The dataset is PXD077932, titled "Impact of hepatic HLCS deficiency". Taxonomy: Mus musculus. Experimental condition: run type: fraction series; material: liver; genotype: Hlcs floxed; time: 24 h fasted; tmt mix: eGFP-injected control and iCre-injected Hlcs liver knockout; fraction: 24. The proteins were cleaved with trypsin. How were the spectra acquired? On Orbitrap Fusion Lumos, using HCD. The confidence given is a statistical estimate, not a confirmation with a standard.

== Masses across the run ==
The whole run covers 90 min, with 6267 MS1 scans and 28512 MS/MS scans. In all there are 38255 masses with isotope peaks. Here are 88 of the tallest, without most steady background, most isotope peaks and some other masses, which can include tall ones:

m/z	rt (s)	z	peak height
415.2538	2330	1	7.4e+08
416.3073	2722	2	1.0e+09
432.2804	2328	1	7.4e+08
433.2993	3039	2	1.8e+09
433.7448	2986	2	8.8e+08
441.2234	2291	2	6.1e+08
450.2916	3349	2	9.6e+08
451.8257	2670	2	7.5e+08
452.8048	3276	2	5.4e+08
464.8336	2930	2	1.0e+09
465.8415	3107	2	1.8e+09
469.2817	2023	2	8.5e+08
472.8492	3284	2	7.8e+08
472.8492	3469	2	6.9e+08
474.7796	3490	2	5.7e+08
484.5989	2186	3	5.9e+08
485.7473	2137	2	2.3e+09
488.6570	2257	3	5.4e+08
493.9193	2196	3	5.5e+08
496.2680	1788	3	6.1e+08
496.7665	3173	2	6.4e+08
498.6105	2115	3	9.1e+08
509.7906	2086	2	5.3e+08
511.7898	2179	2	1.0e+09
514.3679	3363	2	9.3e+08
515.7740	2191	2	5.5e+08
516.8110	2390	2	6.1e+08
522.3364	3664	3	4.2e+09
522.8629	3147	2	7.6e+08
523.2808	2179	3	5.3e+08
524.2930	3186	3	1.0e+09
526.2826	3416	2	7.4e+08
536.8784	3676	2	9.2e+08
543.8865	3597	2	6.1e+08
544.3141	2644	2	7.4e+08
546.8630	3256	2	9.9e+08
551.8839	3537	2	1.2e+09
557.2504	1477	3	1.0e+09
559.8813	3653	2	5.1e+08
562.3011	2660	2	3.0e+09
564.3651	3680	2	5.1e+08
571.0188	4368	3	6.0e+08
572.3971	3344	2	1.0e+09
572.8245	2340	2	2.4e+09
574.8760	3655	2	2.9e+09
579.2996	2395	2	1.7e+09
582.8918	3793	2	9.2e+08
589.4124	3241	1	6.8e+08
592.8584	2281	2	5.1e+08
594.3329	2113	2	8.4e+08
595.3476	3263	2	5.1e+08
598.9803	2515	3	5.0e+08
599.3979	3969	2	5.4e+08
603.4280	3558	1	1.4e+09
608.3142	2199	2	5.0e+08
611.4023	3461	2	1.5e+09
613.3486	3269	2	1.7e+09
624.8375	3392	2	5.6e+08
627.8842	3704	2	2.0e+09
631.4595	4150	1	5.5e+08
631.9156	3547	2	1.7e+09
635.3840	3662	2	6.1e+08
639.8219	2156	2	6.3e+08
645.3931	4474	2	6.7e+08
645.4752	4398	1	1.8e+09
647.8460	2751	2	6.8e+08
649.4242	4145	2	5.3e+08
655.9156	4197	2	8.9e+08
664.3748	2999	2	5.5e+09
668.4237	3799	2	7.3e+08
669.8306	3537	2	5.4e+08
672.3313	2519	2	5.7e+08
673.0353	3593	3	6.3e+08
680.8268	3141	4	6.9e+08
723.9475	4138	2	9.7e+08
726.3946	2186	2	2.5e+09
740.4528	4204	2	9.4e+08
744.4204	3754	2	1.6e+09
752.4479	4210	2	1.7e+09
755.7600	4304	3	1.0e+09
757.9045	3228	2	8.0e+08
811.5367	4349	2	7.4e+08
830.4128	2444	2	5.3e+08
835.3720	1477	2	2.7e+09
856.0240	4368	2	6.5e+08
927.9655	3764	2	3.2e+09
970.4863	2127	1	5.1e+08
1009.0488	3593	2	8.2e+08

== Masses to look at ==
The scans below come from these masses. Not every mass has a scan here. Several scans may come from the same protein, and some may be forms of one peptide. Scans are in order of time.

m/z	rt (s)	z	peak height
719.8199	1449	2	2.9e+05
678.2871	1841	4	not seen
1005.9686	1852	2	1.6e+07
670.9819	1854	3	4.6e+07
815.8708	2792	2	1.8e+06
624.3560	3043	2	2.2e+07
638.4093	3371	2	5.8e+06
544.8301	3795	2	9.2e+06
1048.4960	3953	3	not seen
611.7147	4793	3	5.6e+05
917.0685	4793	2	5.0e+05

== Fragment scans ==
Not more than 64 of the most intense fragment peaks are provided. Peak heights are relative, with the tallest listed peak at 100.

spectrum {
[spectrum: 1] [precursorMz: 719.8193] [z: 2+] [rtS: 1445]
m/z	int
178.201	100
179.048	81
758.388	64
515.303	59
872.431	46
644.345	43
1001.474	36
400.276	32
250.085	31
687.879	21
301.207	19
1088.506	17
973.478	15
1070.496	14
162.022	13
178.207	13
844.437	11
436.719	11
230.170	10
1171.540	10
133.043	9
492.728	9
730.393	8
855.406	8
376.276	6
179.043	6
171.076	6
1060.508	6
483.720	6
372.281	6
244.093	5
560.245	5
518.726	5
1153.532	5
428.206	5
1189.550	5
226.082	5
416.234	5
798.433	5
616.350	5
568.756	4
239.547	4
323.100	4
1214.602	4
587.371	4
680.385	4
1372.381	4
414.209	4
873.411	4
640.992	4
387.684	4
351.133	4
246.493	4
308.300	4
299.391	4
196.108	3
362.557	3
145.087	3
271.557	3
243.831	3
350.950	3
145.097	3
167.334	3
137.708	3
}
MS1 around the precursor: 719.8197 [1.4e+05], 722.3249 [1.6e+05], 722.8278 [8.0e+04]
Fragment annotation: 179.05 [y1+], 250.09 [y2+], 351.13 [y3+], 301.21 [b1+], 400.28 [b2+], 515.30 [b3+], 644.35 [b4+], 758.39 [b5+], 872.43 [b6+], 1001.47 [b7+], 1088.51 [b8+], 1189.55 [b9+], 855.41 [b6-NH3+], 1070.50 [b8-H2O+], 1171.54 [b9-H2O+], 372.28 [a2+], 616.35 [a4+], 730.39 [a5+], 844.44 [a6+], 973.48 [a7+], 1060.51 [a8+], 226.08 [internal-EN-H2O], 244.09 [internal-EN], 133.04 [imm. C(cam)], 230.17 [intact tag]
Top hit: (tmt)-AVDENNESTAC(cam)
Match probability: 99%

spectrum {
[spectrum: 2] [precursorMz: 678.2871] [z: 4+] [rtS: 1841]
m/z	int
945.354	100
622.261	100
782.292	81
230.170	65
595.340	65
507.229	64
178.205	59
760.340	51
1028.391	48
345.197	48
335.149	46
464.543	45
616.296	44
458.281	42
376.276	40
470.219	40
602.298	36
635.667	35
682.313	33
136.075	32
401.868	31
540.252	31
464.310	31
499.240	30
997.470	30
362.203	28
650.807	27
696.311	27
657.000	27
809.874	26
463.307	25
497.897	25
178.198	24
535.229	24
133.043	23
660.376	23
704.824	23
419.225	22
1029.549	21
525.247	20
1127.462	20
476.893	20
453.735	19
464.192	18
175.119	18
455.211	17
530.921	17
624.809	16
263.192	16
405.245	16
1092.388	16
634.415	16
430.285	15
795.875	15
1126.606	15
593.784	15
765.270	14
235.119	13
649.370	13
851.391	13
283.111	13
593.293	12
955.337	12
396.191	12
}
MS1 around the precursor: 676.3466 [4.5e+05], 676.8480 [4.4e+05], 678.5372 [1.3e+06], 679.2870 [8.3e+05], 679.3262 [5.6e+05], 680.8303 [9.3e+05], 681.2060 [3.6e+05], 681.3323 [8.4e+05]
Fragment annotation: 175.12 [y1+], 335.15 [y2+], 464.19 [y3+], 535.23 [y4+], 622.26 [y5+], 782.29 [y6+], 945.35 [y7+], 1092.39 [y8+], 345.20 [b1+], 458.28 [b2+], 595.34 [b3+], 362.20 [b4++], 419.23 [b5++], 997.47 [b6+], 499.24 [b6++], 616.30 [b8++], 696.31 [b9++], 464.54 [b9+++], 760.34 [b10++], 507.23 [b10+++], 809.87 [b11++], 540.25 [b11+++], 765.27 [y6-NH3+], 1028.39 [y8-CH4SO+], 1127.46 [y9-CH4SO+], 430.29 [a2+], 235.12 [internal-PH], 133.04 [imm. C(cam)], 136.08 [imm. Y], 230.17 [intact tag]
Top hit: (tmt)-DLHQNC(cam)PHC(cam)QVM(ox)YC(cam)SAEC(cam)R
Match probability: 99%

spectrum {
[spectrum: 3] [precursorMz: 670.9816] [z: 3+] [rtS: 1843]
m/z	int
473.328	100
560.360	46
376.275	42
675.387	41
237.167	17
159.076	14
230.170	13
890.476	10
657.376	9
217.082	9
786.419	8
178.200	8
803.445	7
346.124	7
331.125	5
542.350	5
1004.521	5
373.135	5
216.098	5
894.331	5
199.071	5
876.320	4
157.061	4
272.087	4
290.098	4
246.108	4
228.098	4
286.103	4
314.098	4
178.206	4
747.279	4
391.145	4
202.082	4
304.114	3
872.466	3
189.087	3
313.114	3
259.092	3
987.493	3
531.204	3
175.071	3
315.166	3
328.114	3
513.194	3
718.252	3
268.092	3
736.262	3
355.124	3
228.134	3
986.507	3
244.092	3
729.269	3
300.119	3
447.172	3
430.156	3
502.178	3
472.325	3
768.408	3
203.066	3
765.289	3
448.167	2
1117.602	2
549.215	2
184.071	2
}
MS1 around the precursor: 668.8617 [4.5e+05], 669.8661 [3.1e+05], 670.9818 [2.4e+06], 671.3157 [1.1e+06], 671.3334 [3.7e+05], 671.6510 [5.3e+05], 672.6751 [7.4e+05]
Fragment annotation: 376.28 [y1+], 473.33 [y2+], 237.17 [y2++], 560.36 [y3+], 675.39 [y4+], 803.45 [y5+], 890.48 [y6+], 1004.52 [y7+], 1117.60 [y8+], 159.08 [b2+], 246.11 [b3+], 448.17 [b5+], 549.22 [b6+], 765.29 [b8+], 894.33 [b9+], 542.35 [y3-H2O+], 657.38 [y4-H2O+], 786.42 [y5-NH3+], 872.47 [y6-H2O+], 986.51 [y7-H2O+], 987.49 [y7-NH3+], 228.10 [b3-H2O+], 430.16 [b5-H2O+], 531.20 [b6-H2O+], 747.28 [b8-H2O+], 876.32 [b9-H2O+], 157.06 [internal-SS-H2O], 175.07 [internal-SS], 184.07 [internal-NS-H2O], 189.09 [internal-TS], 199.07 [internal-DT-H2O], 202.08 [internal-NS], 203.07 [internal-SD], 216.10 [internal-SQ], 217.08 [internal-DT], 228.13 [internal-LN], 244.09 [internal-QD], 259.09 [internal-EE], 272.09 [internal-SSD-H2O], 286.10 [internal-SDT-H2O], 290.10 [internal-SSD], 300.12 [internal-DSP], 304.11 [internal-SDT], 313.11 [internal-SQD-H2O], 315.17 [internal-LNS], 328.11 [internal-SEE-H2O], 331.13 [internal-SQD], 346.12 [internal-SEE], 391.15 [internal-SSDT], 447.17 [internal-TSEE], 230.17 [intact tag]
Top hit: SASSDTSEELNSQDSPK(tmt)
Match probability: 99%

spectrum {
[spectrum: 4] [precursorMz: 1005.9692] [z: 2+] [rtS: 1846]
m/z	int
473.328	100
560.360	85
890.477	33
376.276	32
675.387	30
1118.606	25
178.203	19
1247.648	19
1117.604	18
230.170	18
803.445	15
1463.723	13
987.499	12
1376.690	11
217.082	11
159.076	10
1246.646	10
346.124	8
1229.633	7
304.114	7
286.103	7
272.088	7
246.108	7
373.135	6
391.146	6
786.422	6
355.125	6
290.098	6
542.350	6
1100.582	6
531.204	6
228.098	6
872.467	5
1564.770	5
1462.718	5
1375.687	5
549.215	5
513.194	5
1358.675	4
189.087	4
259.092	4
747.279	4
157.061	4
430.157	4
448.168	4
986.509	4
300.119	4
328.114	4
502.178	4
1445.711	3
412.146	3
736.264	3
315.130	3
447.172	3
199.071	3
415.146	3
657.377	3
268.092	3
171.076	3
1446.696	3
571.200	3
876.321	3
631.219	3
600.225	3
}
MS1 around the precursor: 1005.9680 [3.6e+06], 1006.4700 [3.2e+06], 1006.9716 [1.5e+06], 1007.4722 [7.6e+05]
Same neutral mass as scan 3, in a different charge state and at about the same time. The peaks in common include that scan's b6+, y1+, y2+, y3+, y4+, y5+, y6+ and y8+.
Fragment annotation: 376.28 [y1+], 473.33 [y2+], 560.36 [y3+], 675.39 [y4+], 803.45 [y5+], 890.48 [y6+], 1117.60 [y8+], 1246.65 [y9+], 1375.69 [y10+], 1462.72 [y11+], 159.08 [b2+], 246.11 [b3+], 448.17 [b5+], 549.22 [b6+], 542.35 [y3-H2O+], 657.38 [y4-H2O+], 786.42 [y5-NH3+], 872.47 [y6-H2O+], 986.51 [y7-H2O+], 987.50 [y7-NH3+], 1100.58 [y8-NH3+], 228.10 [b3-H2O+], 315.13 [b4-H2O+], 430.16 [b5-H2O+], 531.20 [b6-H2O+], 747.28 [b8-H2O+], 876.32 [b9-H2O+], 171.08 [internal-TS-H2O], 189.09 [internal-TS], 199.07 [internal-DT-H2O], 217.08 [internal-DT], 259.09 [internal-EE], 272.09 [internal-SSD-H2O], 286.10 [internal-SDT-H2O], 290.10 [internal-SSD], 300.12 [internal-DSP], 304.11 [internal-SDT], 328.11 [internal-SEE-H2O], 346.12 [internal-SEE], 391.15 [internal-SSDT], 447.17 [internal-TSEE], 230.17 [intact tag], 1118.61 [y8+ isotope]
Top hit: SASSDTSEELNSQDSPK(tmt)
Match probability: 99%

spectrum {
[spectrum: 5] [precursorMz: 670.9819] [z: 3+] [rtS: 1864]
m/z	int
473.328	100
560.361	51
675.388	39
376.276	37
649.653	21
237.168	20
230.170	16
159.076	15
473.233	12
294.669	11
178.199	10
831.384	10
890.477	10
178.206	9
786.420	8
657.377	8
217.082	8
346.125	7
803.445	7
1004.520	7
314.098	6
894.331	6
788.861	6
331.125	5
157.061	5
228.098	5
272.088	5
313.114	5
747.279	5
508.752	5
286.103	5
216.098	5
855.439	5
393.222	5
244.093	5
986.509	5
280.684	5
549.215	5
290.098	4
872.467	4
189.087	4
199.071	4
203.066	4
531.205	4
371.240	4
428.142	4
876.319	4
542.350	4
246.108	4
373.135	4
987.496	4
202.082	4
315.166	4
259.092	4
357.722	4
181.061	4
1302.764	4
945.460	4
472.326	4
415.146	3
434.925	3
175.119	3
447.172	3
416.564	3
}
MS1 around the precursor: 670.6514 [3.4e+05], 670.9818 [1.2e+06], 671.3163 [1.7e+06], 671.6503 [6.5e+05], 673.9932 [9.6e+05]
Same neutral mass as scan 4, at another charge and at about the same time. The peaks in common include scan 4's b3+, b6+, y1+, y2+, y3+, y4+, y5+ and y6+.
Fragment annotation: 376.28 [y1+], 473.33 [y2+], 237.17 [y2++], 560.36 [y3+], 280.68 [y3++], 675.39 [y4+], 803.45 [y5+], 890.48 [y6+], 1004.52 [y7+], 159.08 [b2+], 246.11 [b3+], 549.22 [b6+], 894.33 [b9+], 542.35 [y3-H2O+], 657.38 [y4-H2O+], 786.42 [y5-NH3+], 393.22 [y5-H2O++], 872.47 [y6-H2O+], 986.51 [y7-H2O+], 987.50 [y7-NH3+], 831.38 [y13-NH3++], 228.10 [b3-H2O+], 531.21 [b6-H2O+], 747.28 [b8-H2O+], 876.32 [b9-H2O+], 189.09 [internal-TS], 199.07 [internal-DT-H2O], 202.08 [internal-NS], 203.07 [internal-SD], 216.10 [internal-SQ], 217.08 [internal-DT], 244.09 [internal-QD], 259.09 [internal-EE], 272.09 [internal-SSD-H2O], 290.10 [internal-SSD], 313.11 [internal-SQD-H2O], 315.17 [internal-LNS], 331.13 [internal-SQD], 346.13 [internal-SEE], 447.17 [internal-TSEE], 230.17 [intact tag]
Top hit: SASSDTSEELNSQDSPK(tmt)
Match probability: 99%

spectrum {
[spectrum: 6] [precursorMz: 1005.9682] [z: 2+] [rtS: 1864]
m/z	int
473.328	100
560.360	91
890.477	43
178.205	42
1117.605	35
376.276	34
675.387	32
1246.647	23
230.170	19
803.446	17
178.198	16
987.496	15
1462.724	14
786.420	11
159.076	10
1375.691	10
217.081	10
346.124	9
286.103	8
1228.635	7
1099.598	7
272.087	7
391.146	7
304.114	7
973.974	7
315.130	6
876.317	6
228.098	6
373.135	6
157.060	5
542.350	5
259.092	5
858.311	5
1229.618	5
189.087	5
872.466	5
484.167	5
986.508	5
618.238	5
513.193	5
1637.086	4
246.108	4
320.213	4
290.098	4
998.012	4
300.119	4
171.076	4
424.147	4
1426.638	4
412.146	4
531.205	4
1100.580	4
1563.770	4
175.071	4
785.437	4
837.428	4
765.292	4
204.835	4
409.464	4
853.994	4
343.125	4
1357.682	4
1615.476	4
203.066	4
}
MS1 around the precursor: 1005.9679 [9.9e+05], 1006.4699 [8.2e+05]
The same neutral mass as scan 3, at another charge and at about the same time. Shared peaks include scan 3's b8+, y1+, y2+, y3+, y4+, y5+, y6+ and y8+.
Fragment annotation: 376.28 [y1+], 473.33 [y2+], 560.36 [y3+], 675.39 [y4+], 803.45 [y5+], 890.48 [y6+], 1117.61 [y8+], 1246.65 [y9+], 1375.69 [y10+], 1462.72 [y11+], 1563.77 [y12+], 159.08 [b2+], 246.11 [b3+], 765.29 [b8+], 542.35 [y3-H2O+], 785.44 [y5-H2O+], 786.42 [y5-NH3+], 872.47 [y6-H2O+], 986.51 [y7-H2O+], 987.50 [y7-NH3+], 1099.60 [y8-H2O+], 1100.58 [y8-NH3+], 1228.64 [y9-H2O+], 1229.62 [y9-NH3+], 1357.68 [y10-H2O+], 228.10 [b3-H2O+], 315.13 [b4-H2O+], 531.21 [b6-H2O+], 618.24 [b7-H2O+], 876.32 [b9-H2O+], 157.06 [internal-SS-H2O], 171.08 [internal-TS-H2O], 175.07 [internal-SS], 189.09 [internal-TS], 203.07 [internal-SD], 217.08 [internal-DT], 259.09 [internal-EE], 272.09 [internal-SSD-H2O], 286.10 [internal-SDT-H2O], 290.10 [internal-SSD], 300.12 [internal-DSP], 304.11 [internal-SDT], 346.12 [internal-SEE], 391.15 [internal-SSDT], 230.17 [intact tag]
Top hit: SASSDTSEELNSQDSPK(tmt)
Match probability: 99%

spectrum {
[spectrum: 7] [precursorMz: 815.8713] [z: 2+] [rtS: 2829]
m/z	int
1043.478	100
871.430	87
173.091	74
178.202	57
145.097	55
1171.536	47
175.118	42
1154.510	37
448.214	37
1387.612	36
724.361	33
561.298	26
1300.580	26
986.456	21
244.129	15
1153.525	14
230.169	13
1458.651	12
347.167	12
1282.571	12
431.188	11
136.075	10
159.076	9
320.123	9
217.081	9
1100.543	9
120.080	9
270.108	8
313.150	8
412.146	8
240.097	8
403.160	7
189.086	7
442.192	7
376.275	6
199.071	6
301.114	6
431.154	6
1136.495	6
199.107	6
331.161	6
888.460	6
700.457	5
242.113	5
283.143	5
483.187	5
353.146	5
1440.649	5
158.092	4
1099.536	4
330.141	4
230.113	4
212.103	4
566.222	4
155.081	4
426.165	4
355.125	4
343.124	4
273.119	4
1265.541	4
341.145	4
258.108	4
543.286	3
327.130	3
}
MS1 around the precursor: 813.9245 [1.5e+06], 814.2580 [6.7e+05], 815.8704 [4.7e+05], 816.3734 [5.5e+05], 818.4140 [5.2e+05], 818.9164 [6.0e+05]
Fragment annotation: 175.12 [y1+], 347.17 [y3+], 448.21 [y4+], 561.30 [y5+], 724.36 [y6+], 871.43 [y7+], 986.46 [y8+], 1043.48 [y9+], 1171.54 [y10+], 1300.58 [y11+], 1387.61 [y12+], 1458.65 [y13+], 173.09 [b2+], 244.13 [b3+], 331.16 [b4+], 158.09 [y1-NH3+], 273.12 [y2-NH3+], 330.14 [y3-NH3+], 431.19 [y4-NH3+], 543.29 [y5-H2O+], 1153.53 [y10-H2O+], 1154.51 [y10-NH3+], 1282.57 [y11-H2O+], 1440.65 [y13-H2O+], 155.08 [b2-H2O+], 313.15 [b4-H2O+], 442.19 [b5-H2O+], 145.10 [a2+], 159.08 [internal-AS], 189.09 [internal-SE-CO], 199.07 [internal-SE-H2O], 212.10 [internal-AAS-H2O], 217.08 [internal-SE], 230.11 [internal-AAS], 240.10 [internal-EQ-H2O], 258.11 [internal-EQ], 301.11 [internal-QGD], 320.12 [internal-GDF], 426.17 [internal-DFY], 483.19 [internal-GDFY], 120.08 [imm. F], 136.08 [imm. Y]
Top hit: TAASEQGDFYITGDR
Match probability: 99%

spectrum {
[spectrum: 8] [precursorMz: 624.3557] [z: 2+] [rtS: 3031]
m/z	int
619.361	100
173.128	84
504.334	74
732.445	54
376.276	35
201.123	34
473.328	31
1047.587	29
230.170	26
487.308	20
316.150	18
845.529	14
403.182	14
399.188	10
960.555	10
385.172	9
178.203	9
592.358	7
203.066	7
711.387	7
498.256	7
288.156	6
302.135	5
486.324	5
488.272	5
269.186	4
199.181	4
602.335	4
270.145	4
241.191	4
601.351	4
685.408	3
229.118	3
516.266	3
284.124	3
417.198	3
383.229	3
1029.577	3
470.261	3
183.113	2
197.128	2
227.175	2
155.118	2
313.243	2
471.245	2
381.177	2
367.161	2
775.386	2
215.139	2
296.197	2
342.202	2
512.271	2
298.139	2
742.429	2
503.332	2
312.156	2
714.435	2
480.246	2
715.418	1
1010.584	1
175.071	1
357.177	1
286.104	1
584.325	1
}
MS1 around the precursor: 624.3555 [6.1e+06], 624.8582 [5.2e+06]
Fragment annotation: 376.28 [y1+], 504.33 [y2+], 619.36 [y3+], 732.45 [y4+], 845.53 [y5+], 960.56 [y6+], 1047.59 [y7+], 201.12 [b2+], 288.16 [b3+], 403.18 [b4+], 516.27 [b5+], 486.32 [y2-H2O+], 487.31 [y2-NH3+], 601.35 [y3-H2O+], 602.34 [y3-NH3+], 714.44 [y4-H2O+], 715.42 [y4-NH3+], 1029.58 [y7-H2O+], 183.11 [b2-H2O+], 270.15 [b3-H2O+], 385.17 [b4-H2O+], 498.26 [b5-H2O+], 173.13 [a2+], 488.27 [a5+], 175.07 [internal-SD-CO], 199.18 [internal-LI-CO], 203.07 [internal-SD], 227.18 [internal-LI], 229.12 [internal-DL], 284.12 [internal-VSD-H2O], 298.14 [internal-SDL-H2O], 302.14 [internal-VSD], 316.15 [internal-SDL], 342.20 [internal-DLI], 357.18 [internal-IDQ], 470.26 [internal-LIDQ], 230.17 [intact tag]
Top hit: TVSDLIDQK(tmt)
Match probability: 99%

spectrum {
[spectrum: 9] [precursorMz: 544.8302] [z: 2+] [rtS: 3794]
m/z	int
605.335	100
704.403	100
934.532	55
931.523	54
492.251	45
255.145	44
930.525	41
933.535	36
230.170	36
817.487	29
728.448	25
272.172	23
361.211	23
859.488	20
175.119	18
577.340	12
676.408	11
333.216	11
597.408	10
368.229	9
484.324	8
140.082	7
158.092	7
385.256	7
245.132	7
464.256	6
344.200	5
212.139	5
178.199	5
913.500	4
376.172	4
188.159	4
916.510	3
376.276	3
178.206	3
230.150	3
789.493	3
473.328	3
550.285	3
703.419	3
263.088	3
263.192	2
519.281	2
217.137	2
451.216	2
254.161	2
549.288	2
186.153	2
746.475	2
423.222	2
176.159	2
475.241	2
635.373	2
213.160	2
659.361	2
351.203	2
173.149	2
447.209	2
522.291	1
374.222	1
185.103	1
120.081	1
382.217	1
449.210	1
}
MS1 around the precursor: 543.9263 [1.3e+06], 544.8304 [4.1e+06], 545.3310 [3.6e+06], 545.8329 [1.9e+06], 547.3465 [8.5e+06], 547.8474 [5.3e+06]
Fragment annotation: 175.12 [y1+], 272.17 [y2+], 385.26 [y3+], 484.32 [y4+], 597.41 [y5+], 728.45 [y6+], 361.21 [b1+], 492.25 [b2+], 605.34 [b3+], 704.40 [b4+], 817.49 [b5+], 158.09 [y1-NH3+], 254.16 [y2-H2O+], 255.15 [y2-NH3+], 368.23 [y3-NH3+], 333.22 [a1+], 464.26 [a2+], 577.34 [a3+], 676.41 [a4+], 789.49 [a5+], 213.16 [internal-LV], 217.14 [internal-ML-CO], 245.13 [internal-ML], 344.20 [internal-MLV], 230.17 [intact tag]
Top hit: (tmt)-MMLVLPR
Match probability: 99%

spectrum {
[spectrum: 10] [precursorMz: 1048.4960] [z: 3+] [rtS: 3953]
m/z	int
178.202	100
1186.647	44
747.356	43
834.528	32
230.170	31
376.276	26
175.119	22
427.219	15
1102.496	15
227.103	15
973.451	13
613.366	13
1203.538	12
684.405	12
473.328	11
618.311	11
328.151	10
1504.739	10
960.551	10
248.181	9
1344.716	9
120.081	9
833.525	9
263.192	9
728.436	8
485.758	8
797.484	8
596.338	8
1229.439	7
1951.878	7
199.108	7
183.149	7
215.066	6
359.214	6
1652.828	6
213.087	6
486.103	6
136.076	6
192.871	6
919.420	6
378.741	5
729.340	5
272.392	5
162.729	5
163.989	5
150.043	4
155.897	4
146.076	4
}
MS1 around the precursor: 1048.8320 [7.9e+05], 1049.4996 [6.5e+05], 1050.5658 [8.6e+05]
Fragment annotation: 175.12 [y1+], 613.37 [y5+], 684.41 [y6+], 797.48 [y7+], 960.55 [y8+], 1186.65 [y10+], 1344.72 [y12+], 1504.74 [y13+], 359.21 [b1+], 618.31 [b3+], 747.36 [b4+], 973.45 [b6+], 1102.50 [b7+], 1203.54 [b8+], 596.34 [y5-NH3+], 729.34 [b4-H2O+], 199.11 [internal-TP], 227.10 [internal-EP], 328.15 [internal-TPE], 120.08 [imm. F], 136.08 [imm. Y], 230.17 [intact tag]
Top hit: (tmt)-EC(cam)VEPEETTSTFC(cam)GTPEYLAPEVLR
Match probability: 99%

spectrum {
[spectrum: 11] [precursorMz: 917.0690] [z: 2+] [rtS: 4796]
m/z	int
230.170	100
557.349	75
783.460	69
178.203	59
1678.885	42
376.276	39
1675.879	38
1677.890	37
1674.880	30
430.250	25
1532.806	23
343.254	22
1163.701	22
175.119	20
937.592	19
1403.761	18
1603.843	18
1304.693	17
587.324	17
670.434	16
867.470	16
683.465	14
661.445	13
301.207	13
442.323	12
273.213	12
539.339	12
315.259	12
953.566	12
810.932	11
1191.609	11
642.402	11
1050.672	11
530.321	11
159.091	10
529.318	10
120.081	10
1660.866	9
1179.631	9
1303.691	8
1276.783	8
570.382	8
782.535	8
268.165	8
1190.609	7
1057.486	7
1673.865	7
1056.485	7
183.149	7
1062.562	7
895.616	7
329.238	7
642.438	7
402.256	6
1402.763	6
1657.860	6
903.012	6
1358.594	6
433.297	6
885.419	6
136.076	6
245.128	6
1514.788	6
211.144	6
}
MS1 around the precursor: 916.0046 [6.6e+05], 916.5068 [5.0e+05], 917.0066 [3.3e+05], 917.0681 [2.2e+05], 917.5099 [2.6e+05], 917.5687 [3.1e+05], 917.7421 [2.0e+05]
Fragment annotation: 376.28 [y1+], 539.34 [y2+], 783.46 [y4+], 953.57 [y6+], 1163.70 [y8+], 1276.78 [y9+], 343.25 [b1+], 442.32 [b2+], 557.35 [b3+], 670.43 [b4+], 937.59 [b7+], 1050.67 [b8+], 315.26 [a1+], 642.44 [a4+], 268.17 [internal-PLG], 120.08 [imm. F], 136.08 [imm. Y], 230.17 [intact tag]
Top hit: (tmt)-LVDLPLGLPFYK(tmt)
Match probability: 99%

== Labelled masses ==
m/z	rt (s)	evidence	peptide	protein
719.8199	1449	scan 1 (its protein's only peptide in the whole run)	(tmt)-AVDENNESTAC(cam)	Ankfy1 (rests on one peptide)
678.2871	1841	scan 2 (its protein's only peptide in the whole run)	(tmt)-DLHQNC(cam)PHC(cam)QVM(ox)YC(cam)SAEC(cam)R	Smyd5 (rests on one peptide)
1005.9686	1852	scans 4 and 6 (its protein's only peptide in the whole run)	SASSDTSEELNSQDSPK(tmt)	Nherf1 (rests on one peptide)
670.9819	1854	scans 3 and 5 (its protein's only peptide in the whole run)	SASSDTSEELNSQDSPK(tmt)	Nherf1 (rests on one peptide)
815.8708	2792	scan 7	TAASEQGDFYITGDR	Acsm5
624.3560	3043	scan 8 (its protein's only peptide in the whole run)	TVSDLIDQK(tmt)	Eif3l (rests on one peptide)
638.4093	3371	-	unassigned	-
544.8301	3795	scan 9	(tmt)-MMLVLPR	Acsm5
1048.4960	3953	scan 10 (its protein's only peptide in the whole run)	(tmt)-EC(cam)VEPEETTSTFC(cam)GTPEYLAPEVLR	Sgk2 (rests on one peptide)
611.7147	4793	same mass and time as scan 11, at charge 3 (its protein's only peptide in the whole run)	(tmt)-LVDLPLGLPFYK(tmt)	Trip12 (rests on one peptide)
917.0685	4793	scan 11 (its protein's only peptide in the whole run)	(tmt)-LVDLPLGLPFYK(tmt)	Trip12 (rests on one peptide)

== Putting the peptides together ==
- Scans 7 and 9: 2 peptides of Acyl-coenzyme A synthetase ACSM5, mitochondrial (Acsm5, Q8BGA8). These scans cover residues 117-123 and 441-455 of its 578 residues.